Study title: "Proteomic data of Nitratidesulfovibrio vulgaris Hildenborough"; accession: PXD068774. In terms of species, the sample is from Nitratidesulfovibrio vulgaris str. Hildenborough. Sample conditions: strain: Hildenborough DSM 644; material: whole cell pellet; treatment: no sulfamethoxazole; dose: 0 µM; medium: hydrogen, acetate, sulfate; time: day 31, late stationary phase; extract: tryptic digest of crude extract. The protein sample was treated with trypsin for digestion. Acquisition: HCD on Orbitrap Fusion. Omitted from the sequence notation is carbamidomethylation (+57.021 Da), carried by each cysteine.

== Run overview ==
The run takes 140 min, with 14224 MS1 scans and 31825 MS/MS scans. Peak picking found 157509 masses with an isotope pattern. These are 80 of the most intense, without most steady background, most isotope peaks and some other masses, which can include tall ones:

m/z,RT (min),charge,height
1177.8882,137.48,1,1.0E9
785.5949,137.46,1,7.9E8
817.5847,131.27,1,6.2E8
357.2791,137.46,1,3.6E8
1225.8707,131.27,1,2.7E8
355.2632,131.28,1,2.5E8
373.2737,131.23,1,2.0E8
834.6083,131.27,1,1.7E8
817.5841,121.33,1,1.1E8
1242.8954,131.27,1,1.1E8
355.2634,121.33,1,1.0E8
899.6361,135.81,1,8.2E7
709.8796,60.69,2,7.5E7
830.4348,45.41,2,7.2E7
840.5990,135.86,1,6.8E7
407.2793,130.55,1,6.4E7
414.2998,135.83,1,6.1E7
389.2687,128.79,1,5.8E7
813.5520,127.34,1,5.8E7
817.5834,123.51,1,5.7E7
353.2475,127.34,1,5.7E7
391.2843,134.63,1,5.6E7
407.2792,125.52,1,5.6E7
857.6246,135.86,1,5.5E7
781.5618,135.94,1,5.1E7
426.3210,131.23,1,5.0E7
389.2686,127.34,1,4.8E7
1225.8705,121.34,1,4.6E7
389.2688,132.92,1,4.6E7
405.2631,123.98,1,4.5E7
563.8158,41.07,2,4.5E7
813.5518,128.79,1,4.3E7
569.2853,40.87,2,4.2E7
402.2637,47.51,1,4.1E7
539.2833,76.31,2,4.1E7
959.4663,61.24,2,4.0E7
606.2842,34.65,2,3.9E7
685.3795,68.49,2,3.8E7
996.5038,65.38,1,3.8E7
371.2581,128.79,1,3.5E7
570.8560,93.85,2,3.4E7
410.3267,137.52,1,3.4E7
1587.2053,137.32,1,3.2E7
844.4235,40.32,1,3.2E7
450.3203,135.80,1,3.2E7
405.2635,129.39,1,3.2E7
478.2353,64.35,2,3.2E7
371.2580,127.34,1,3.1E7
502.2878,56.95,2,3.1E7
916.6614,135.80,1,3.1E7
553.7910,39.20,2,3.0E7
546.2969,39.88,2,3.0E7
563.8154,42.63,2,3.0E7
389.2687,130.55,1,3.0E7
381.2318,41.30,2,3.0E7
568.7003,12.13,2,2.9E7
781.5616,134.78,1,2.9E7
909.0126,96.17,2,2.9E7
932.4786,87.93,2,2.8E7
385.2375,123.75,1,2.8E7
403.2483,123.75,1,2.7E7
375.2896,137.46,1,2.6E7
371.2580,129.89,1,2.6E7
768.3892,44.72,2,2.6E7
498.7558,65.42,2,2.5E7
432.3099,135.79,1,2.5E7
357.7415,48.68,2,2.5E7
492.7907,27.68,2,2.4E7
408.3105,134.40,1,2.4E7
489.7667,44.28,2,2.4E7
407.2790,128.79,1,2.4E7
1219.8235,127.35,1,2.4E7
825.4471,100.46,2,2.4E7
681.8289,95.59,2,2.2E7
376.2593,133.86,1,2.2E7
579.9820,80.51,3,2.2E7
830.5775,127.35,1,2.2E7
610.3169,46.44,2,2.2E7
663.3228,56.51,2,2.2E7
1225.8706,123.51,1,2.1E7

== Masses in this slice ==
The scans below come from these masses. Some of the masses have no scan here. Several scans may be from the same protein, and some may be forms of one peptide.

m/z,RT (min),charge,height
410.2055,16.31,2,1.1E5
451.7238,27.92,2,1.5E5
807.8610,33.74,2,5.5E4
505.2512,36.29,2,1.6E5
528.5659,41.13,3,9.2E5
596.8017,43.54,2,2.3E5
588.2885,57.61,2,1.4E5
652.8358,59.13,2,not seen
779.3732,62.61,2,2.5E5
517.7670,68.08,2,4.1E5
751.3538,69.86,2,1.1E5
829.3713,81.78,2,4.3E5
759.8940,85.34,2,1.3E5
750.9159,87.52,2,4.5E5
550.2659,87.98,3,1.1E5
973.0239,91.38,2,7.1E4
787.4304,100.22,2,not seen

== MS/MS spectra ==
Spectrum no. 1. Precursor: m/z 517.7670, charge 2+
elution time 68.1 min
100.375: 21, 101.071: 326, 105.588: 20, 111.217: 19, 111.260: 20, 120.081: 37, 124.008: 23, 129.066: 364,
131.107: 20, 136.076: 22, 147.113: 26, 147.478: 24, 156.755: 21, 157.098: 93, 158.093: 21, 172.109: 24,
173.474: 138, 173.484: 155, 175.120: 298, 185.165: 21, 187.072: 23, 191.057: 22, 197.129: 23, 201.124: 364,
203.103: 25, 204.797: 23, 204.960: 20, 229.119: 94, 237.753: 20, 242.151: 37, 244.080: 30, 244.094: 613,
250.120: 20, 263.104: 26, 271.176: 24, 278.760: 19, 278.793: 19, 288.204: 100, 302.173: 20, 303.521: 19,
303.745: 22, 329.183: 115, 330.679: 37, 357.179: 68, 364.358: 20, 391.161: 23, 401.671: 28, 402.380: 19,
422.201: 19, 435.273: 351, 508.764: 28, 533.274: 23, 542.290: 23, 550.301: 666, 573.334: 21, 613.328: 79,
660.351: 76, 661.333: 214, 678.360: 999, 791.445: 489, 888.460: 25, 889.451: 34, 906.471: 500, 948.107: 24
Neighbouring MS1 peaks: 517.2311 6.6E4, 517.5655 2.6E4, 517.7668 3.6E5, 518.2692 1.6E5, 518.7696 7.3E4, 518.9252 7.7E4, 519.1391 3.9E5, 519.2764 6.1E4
Likeliest peptide: GADLQDFLR [99%]
Protein: DNA-binding protein (DVU_1745, Q72B91)
Peaks accounted for: {"a2": 101.07, "F immonium": 120.08, "b2": 129.07, "y1-NH3": 158.09, "y1": 175.12, "int(AD)": 187.07, "int(DL-CO)": 201.12, "int(DL)": 229.12, "int(LQ)": 242.15, "b3": 244.09, "int(DF)": 263.10, "y2-NH3": 271.18, "y2": 288.20, "a4": 329.18, "y5-H2O++": 330.68, "b4": 357.18, "int(QDF)": 391.16, "y3": 435.27, "prec-H2O++": 508.76, "y4-NH3": 533.27, "y4": 550.30, "y5-H2O": 660.35, "y5-NH3": 661.33, "y5": 678.36, "y6": 791.45, "y7-H2O": 888.46, "y7-NH3": 889.45, "y7": 906.47}

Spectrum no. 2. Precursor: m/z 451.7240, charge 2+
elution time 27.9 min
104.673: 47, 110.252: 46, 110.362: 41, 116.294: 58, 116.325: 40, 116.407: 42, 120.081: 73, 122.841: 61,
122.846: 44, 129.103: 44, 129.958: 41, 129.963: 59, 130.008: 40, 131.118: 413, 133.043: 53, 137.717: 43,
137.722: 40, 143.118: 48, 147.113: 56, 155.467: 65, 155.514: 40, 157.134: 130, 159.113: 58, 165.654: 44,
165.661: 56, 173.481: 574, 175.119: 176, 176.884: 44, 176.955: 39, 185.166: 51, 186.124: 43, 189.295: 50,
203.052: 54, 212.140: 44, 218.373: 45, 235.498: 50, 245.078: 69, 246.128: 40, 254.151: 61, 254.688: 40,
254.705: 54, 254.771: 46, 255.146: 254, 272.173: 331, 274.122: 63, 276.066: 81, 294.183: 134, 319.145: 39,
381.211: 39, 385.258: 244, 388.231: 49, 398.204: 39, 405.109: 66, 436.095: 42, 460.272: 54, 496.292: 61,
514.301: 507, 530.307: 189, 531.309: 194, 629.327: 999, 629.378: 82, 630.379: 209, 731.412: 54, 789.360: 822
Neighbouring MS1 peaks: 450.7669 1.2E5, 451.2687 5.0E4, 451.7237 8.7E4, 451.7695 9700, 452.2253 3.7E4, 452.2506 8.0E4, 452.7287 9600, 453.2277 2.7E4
Likeliest peptide: LCDELPR [99%]
Protein: Histone deacetylase family protein (DVU_2139, Q72A58)
Peaks accounted for: {"C(cam) immonium": 133.04, "y1": 175.12, "int(DE)": 245.08, "a2": 246.13, "y2-NH3": 255.15, "y2": 272.17, "b2": 274.12, "int(CD)": 276.07, "y3": 385.26, "int(CDE)": 405.11, "y4-H2O": 496.29, "y4": 514.30, "y5": 629.33, "y6": 789.36}

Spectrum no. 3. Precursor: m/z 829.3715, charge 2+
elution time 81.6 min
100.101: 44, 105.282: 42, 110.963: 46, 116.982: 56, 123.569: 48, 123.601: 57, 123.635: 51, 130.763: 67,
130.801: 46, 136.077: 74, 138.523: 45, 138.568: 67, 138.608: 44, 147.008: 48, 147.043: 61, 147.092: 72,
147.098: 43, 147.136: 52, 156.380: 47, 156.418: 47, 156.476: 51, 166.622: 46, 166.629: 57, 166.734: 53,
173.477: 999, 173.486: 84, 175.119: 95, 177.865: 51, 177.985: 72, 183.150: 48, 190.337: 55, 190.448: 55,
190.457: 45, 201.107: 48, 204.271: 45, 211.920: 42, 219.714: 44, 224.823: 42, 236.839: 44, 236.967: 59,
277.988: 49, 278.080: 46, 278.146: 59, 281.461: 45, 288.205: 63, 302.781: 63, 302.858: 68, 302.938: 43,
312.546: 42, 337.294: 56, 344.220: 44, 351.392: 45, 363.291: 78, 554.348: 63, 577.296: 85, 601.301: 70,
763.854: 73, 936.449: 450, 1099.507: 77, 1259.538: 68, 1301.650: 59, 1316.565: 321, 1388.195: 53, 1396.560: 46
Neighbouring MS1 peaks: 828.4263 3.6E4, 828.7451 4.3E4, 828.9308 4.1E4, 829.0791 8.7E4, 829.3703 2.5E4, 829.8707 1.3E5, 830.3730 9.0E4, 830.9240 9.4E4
Likeliest peptide: MPLGCYPFDSISDR [99%]
Protein: Dihydroorotate dehydrogenase, electron transfer subunit (pyrK, Q725W0)
Peaks accounted for: {"Y immonium": 136.08, "y1": 175.12, "a2": 201.11, "y5": 577.30, "y13++": 763.85, "y8": 936.45, "y9": 1099.51, "y10": 1259.54, "y11": 1316.57}

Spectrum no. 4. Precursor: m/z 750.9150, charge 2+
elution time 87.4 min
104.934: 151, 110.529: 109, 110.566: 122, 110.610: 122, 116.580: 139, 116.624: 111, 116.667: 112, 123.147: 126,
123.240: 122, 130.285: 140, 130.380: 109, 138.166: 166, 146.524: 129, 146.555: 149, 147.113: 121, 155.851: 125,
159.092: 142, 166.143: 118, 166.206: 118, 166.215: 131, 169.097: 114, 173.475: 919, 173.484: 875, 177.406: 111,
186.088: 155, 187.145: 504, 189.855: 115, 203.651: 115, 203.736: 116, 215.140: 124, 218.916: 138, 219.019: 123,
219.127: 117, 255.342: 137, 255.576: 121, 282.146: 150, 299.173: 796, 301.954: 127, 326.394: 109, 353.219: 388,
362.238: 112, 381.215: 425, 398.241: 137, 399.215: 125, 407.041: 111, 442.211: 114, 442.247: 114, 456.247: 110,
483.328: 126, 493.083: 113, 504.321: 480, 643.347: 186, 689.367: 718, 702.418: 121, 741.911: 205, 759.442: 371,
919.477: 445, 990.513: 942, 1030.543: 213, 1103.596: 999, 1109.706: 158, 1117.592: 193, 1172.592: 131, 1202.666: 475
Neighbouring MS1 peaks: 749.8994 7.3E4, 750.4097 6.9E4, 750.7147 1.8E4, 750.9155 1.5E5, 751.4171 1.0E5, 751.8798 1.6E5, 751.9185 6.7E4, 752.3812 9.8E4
Likeliest peptide: QGLVLACGPTPFLK [99%]
Protein: Dihydroorotate dehydrogenase, electron transfer subunit (pyrK, Q725W0)
Peaks accounted for: {"y1": 147.11, "b2": 186.09, "b3-NH3": 282.15, "b3": 299.17, "b4-NH3": 381.22, "b4": 398.24, "y4": 504.32, "y6": 702.42, "prec-H2O++": 741.91, "y7": 759.44, "y8": 919.48, "y9": 990.51, "y10": 1103.60, "y11": 1202.67}

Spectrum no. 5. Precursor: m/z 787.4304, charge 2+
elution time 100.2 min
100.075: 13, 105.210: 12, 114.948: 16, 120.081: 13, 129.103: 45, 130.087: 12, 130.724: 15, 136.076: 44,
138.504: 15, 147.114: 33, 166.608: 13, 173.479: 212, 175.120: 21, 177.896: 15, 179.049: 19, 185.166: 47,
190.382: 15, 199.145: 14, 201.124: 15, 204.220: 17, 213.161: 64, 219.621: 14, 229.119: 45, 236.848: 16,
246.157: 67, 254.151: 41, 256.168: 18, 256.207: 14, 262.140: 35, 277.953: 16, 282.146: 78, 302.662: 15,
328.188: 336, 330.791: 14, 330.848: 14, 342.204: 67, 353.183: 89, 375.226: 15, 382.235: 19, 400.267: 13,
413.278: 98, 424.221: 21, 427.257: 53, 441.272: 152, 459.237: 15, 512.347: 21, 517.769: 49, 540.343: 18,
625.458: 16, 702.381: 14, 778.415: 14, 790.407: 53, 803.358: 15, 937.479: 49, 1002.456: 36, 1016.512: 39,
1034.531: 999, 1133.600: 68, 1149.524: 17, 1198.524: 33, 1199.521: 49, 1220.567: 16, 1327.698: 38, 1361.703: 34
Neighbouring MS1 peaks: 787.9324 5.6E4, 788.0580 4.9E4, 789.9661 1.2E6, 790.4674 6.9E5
Likeliest peptide: VLDLVPFGLTSGEAR [99%]
Protein: Dihydroorotate dehydrogenase, electron transfer subunit (pyrK, Q725W0)
Peaks accounted for: {"F immonium": 120.08, "y1": 175.12, "a2": 185.17, "int(LD-CO)": 201.12, "b2": 213.16, "int(LD)": 229.12, "y2": 246.16, "b3": 328.19, "int(LDL)": 342.20, "a4": 413.28, "b4": 441.27, "a5": 512.35, "y10++": 517.77, "b5": 540.34, "y8": 790.41, "y9": 937.48, "y10-H2O": 1016.51, "y10": 1034.53, "y11": 1133.60, "y13": 1361.70}

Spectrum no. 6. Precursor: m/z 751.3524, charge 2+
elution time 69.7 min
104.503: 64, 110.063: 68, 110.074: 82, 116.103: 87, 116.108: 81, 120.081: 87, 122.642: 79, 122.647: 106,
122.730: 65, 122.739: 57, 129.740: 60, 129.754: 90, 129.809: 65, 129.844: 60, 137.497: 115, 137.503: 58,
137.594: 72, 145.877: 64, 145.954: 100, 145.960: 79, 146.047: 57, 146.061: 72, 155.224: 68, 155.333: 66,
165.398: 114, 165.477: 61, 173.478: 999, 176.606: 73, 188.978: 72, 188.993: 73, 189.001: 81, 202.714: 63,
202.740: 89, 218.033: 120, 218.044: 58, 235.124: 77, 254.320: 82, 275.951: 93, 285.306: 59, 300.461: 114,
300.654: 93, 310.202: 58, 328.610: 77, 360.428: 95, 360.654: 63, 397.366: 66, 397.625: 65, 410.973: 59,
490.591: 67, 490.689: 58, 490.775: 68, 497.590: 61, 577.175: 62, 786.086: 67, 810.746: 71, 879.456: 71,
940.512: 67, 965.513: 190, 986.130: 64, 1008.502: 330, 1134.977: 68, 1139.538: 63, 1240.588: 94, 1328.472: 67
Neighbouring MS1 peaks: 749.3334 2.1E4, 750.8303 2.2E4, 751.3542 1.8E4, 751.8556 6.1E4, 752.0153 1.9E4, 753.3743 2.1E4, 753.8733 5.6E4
Likeliest peptide: FNTMEDVEYVVR [90%]
Protein: Cysteine desulfurase (DVU_0664, Q72EB4)
Peaks accounted for: {"F immonium": 120.08, "y7": 879.46, "y8": 1008.50, "y9": 1139.54, "y10": 1240.59}

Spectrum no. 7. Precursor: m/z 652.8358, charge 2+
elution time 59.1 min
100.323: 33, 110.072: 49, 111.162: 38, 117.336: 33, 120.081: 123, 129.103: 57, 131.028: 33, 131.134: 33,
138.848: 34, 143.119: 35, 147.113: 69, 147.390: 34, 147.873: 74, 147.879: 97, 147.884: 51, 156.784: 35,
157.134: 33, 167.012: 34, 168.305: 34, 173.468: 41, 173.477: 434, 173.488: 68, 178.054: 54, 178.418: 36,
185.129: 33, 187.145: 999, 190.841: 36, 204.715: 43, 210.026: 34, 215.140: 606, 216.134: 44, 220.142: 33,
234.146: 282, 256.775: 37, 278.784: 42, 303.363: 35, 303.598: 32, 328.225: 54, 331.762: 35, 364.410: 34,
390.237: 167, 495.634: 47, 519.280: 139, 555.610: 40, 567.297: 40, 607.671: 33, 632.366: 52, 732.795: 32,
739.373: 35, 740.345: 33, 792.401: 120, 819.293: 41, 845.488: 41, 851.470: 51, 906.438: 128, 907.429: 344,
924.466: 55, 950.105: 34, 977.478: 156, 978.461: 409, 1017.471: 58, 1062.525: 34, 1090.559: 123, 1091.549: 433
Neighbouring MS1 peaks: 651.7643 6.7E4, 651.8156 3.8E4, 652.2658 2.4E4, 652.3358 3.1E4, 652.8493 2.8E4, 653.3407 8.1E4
Likeliest peptide: not identified
Seems to contain ions of: TLLANCIEGVSK/2 at m/z 652.85, with y1 147.11, b2 215.14, y2 234.15, b3 328.23, y4 390.24, y5 519.28, y8 906.44, y9 977.48, y10 1090.56

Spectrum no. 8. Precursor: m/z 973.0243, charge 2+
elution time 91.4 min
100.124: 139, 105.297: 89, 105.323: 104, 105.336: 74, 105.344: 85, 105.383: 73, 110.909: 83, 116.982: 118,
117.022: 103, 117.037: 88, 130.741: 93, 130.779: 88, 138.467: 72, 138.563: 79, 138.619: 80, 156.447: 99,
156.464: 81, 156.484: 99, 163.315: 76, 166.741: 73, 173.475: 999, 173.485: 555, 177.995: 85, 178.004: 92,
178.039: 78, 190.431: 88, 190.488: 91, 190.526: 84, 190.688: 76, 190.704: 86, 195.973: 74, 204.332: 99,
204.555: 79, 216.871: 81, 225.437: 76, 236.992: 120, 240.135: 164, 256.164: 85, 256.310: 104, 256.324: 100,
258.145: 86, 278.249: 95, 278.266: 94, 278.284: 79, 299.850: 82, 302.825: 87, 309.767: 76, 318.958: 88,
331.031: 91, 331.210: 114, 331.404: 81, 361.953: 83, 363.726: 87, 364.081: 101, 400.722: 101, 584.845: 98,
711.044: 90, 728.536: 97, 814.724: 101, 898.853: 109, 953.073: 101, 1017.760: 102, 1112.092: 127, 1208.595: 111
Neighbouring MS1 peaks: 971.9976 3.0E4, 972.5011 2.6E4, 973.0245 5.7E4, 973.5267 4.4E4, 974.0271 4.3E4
Likeliest peptide: AVSVPVIASGDLFTAADGVR [60%]
Protein: Dihydrouridine synthase family protein (DVU_0054, Q72G09), if the peptide is right
Peaks accounted for: {"b3-H2O": 240.14, "b3": 258.15, "y3": 331.21, "y12": 1208.60}

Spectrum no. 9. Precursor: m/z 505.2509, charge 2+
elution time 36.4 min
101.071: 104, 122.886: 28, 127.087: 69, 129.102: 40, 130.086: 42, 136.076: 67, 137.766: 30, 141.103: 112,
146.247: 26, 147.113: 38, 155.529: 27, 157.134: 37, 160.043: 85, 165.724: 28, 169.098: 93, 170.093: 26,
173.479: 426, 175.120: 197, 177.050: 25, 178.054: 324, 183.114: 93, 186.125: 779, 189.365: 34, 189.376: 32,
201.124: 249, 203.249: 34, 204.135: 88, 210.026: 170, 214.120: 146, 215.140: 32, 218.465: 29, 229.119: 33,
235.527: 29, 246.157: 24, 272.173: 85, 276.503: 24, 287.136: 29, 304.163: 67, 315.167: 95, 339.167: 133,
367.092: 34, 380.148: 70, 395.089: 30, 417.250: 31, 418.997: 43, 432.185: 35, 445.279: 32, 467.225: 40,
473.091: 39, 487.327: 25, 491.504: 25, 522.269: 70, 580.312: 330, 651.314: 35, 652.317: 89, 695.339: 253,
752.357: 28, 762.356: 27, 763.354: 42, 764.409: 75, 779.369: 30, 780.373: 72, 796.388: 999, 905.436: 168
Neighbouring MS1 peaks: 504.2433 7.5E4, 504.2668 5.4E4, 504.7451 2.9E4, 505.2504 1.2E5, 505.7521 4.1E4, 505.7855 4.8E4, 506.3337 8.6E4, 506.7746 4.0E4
Likeliest peptide: NVTDYIER [99%]
Protein: Histone deacetylase family protein (DVU_2139, Q72A58)
Peaks accounted for: {"Y immonium": 136.08, "y1": 175.12, "int(VT-H2O)": 183.11, "a2": 186.13, "int(VT)": 201.12, "b2": 214.12, "y2-NH3": 287.14, "y2": 304.16, "b3": 315.17, "y5-H2O++": 339.17, "int(TDY)": 380.15, "y3": 417.25, "y4": 580.31, "y5": 695.34, "y6": 796.39}

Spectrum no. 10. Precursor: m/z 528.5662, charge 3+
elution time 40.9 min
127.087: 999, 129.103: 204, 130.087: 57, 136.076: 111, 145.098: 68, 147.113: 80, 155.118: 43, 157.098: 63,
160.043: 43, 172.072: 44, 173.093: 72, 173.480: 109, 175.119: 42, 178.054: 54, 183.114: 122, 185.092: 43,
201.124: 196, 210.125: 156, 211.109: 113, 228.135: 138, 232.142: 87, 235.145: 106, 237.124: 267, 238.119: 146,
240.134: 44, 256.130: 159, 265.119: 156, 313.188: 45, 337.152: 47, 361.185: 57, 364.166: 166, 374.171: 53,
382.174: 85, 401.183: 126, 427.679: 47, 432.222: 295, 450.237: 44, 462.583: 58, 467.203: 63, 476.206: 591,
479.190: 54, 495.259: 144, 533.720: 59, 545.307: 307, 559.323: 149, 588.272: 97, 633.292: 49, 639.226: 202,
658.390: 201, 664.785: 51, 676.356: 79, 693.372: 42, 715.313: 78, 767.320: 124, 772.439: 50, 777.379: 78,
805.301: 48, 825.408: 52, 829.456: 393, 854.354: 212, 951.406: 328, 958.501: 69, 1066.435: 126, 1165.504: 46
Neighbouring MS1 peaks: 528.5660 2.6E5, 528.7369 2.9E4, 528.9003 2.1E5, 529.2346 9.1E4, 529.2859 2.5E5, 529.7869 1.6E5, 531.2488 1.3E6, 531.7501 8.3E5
Likeliest peptide: EAGAAVCCTEMVSAK [60%]
Protein: Dihydrouridine synthase family protein (DVU_0054, Q72G09), if the peptide is right
Peaks accounted for: {"y1-H2O": 129.10, "y1-NH3": 130.09, "y1": 147.11, "a2": 173.09, "y2-NH3": 201.12, "b5-H2O": 382.17}

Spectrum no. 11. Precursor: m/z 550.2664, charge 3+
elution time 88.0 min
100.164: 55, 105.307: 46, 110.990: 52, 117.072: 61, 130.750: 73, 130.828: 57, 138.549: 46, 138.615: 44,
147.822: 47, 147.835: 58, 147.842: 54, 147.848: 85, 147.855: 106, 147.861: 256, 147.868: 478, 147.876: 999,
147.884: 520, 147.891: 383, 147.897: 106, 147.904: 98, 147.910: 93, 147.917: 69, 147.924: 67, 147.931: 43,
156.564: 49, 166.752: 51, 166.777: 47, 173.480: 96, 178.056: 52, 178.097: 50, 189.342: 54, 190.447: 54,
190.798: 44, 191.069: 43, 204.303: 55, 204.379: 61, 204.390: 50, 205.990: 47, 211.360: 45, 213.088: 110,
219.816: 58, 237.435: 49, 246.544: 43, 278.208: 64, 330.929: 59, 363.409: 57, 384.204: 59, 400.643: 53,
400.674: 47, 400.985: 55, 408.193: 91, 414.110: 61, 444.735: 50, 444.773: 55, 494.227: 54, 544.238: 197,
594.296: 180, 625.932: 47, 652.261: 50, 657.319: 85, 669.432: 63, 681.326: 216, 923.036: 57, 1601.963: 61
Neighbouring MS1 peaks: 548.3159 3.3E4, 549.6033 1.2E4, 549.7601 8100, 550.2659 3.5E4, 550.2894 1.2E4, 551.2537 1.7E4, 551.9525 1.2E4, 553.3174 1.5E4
Likeliest peptide: VHFCLPDVSSVCTK [90%]
Protein: Histone deacetylase family protein (DVU_2139, Q72A58)
Peaks accounted for: {"b3": 384.20, "y3": 408.19, "b4": 544.24, "y5": 594.30, "b5": 657.32, "y6": 681.33}

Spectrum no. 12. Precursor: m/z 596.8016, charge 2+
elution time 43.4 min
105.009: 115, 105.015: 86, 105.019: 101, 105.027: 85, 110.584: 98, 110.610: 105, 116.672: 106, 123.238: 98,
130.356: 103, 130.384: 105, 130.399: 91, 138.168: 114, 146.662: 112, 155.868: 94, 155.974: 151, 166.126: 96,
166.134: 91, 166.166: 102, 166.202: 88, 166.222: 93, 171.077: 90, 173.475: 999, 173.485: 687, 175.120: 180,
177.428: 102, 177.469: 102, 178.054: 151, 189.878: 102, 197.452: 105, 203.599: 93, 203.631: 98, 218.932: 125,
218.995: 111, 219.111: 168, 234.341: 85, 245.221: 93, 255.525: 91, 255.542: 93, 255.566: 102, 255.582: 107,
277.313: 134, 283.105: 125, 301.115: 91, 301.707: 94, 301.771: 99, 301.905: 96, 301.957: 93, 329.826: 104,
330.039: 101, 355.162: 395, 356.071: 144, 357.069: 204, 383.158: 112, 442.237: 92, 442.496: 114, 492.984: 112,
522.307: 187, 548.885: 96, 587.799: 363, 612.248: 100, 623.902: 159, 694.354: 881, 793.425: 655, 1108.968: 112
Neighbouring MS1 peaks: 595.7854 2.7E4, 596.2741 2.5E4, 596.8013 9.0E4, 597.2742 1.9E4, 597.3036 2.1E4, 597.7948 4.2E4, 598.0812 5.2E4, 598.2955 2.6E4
Likeliest peptide: QGDVVGDTFVR [99%]
Protein: Histone deacetylase family protein (DVU_2139, Q72A58)
Peaks accounted for: {"y1": 175.12, "b3-H2O": 283.11, "b3": 301.12, "b4-NH3": 383.16, "y4": 522.31, "prec-H2O++": 587.80, "y6": 694.35, "y7": 793.43}

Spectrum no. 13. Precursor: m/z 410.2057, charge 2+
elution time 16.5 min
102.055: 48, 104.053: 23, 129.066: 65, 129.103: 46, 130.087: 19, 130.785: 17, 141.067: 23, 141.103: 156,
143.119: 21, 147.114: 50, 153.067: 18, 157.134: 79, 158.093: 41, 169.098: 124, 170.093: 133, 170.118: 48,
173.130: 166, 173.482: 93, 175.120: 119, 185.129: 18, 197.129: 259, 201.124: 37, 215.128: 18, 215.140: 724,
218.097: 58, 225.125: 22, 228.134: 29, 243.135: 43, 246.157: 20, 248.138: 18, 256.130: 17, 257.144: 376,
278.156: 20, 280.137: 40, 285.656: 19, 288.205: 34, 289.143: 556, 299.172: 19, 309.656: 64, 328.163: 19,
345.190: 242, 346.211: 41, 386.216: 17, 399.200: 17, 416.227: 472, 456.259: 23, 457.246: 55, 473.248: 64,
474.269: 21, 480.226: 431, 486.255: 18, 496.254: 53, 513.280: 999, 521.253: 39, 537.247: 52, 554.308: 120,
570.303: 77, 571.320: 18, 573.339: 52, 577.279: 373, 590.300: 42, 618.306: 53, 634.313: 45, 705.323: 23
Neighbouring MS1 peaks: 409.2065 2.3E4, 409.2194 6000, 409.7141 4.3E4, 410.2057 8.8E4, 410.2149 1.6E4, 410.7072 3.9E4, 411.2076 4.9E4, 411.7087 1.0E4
Likeliest peptide: unassigned

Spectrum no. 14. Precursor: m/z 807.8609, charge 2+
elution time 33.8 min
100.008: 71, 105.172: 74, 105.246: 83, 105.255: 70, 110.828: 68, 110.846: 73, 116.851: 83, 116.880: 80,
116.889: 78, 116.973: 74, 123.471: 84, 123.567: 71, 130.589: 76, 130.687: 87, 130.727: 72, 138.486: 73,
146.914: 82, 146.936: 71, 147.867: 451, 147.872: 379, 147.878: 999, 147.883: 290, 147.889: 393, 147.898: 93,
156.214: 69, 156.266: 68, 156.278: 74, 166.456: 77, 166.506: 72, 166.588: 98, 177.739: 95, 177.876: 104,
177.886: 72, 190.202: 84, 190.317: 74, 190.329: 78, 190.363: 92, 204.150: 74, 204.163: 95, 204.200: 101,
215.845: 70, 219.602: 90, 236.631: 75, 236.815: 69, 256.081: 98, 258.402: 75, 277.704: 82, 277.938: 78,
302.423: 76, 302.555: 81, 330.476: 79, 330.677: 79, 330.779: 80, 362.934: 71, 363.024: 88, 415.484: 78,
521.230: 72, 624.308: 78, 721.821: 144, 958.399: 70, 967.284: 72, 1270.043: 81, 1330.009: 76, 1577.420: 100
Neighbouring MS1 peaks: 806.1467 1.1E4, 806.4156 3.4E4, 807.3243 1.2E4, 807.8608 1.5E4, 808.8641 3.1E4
Likeliest peptide: none found

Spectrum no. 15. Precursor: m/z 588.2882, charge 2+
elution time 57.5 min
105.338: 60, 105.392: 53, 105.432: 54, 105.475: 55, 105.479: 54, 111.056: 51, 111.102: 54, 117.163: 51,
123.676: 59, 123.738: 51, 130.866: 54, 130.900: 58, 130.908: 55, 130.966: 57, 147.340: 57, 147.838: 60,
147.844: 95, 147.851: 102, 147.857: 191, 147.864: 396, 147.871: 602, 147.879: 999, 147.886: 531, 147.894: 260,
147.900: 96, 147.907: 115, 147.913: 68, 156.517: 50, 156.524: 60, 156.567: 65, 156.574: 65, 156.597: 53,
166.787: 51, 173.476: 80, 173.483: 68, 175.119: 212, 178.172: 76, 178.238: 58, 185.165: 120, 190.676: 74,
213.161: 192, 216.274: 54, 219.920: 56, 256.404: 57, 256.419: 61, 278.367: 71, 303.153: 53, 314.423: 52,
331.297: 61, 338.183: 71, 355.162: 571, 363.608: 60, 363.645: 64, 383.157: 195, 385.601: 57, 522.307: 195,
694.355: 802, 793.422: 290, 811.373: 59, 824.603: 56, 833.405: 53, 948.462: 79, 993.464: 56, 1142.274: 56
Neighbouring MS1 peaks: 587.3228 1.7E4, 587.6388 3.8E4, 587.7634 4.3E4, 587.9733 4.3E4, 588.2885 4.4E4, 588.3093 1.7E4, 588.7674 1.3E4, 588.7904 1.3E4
Against scan 12, this peptide measures about 17.03 Da lighter. Shared peaks include scan 12's y1, y4, y6 and y7.
Likeliest peptide: [Gln->pyro-Glu]-QGDVVGDTFVR [90%]
Protein: Histone deacetylase family protein (DVU_2139, Q72A58)
Peaks accounted for: {"y1": 175.12, "a4": 355.16, "b4": 383.16, "y4": 522.31, "y6": 694.36, "y7": 793.42}

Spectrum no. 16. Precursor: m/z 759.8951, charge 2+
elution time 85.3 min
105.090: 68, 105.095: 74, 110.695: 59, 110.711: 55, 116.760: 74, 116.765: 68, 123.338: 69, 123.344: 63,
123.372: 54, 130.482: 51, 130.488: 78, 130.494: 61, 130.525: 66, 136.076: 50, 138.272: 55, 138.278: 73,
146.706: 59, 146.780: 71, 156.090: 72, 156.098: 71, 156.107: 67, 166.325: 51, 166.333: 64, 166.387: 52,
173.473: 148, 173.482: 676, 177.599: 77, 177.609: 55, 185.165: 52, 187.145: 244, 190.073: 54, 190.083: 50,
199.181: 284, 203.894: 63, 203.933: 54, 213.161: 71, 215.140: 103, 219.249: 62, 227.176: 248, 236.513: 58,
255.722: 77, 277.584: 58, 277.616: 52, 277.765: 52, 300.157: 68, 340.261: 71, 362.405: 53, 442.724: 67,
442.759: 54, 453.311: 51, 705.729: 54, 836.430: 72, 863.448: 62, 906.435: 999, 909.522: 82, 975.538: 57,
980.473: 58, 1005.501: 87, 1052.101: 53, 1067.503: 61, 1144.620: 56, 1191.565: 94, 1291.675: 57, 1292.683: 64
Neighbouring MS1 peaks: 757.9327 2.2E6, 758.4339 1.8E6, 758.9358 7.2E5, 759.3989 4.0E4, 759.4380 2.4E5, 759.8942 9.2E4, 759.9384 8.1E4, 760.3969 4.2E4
Likeliest peptide: TILDAVPGFDEVSR [90%]
Protein: HD domain protein (DVU_0972, Q72DF7)
Peaks accounted for: {"a2": 187.15, "b2": 215.14, "int(LDA)": 300.16, "y8": 906.44, "y9": 1005.50, "y11": 1191.57}

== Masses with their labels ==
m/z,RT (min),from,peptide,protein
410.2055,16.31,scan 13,no label,-
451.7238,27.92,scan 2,LCDELPR,Histone deacetylase family protein (Q72A58)
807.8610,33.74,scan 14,no label,-
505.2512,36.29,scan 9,NVTDYIER,Histone deacetylase family protein (Q72A58)
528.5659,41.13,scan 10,EAGAAVCCTEMVSAK (uncertain),"Dihydrouridine synthase family protein (Q72G09), if the peptide is right"
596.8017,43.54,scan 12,QGDVVGDTFVR,Histone deacetylase family protein (Q72A58)
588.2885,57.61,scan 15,[Gln->pyro-Glu]-QGDVVGDTFVR,Histone deacetylase family protein (Q72A58)
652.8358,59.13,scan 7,no label,-
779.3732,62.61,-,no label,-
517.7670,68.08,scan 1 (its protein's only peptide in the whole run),GADLQDFLR,DNA-binding protein (Q72B91) (rests on one peptide)
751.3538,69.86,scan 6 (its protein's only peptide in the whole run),FNTMEDVEYVVR,Cysteine desulfurase (Q72EB4) (rests on one peptide)
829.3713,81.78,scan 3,MPLGCYPFDSISDR,pyrK
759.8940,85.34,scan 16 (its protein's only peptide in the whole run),TILDAVPGFDEVSR,HD domain protein (Q72DF7) (rests on one peptide)
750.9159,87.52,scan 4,QGLVLACGPTPFLK,pyrK
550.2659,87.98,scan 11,VHFCLPDVSSVCTK,Histone deacetylase family protein (Q72A58)
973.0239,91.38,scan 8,AVSVPVIASGDLFTAADGVR (uncertain),"Dihydrouridine synthase family protein (Q72G09), if the peptide is right"
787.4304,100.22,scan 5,VLDLVPFGLTSGEAR,pyrK

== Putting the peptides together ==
- Scans 2, 9, 11, 12 and 15: 4 peptides of Histone deacetylase family protein (DVU_2139, Q72A58). These scans cover residues 65-78, 315-329 and 340-350 of its 439 residues.
- Scans 3, 4 and 5: 3 peptides of Dihydroorotate dehydrogenase, electron transfer subunit (pyrK, Q725W0). These scans cover residues 11-25, 146-159 and 191-204 of its 272 residues.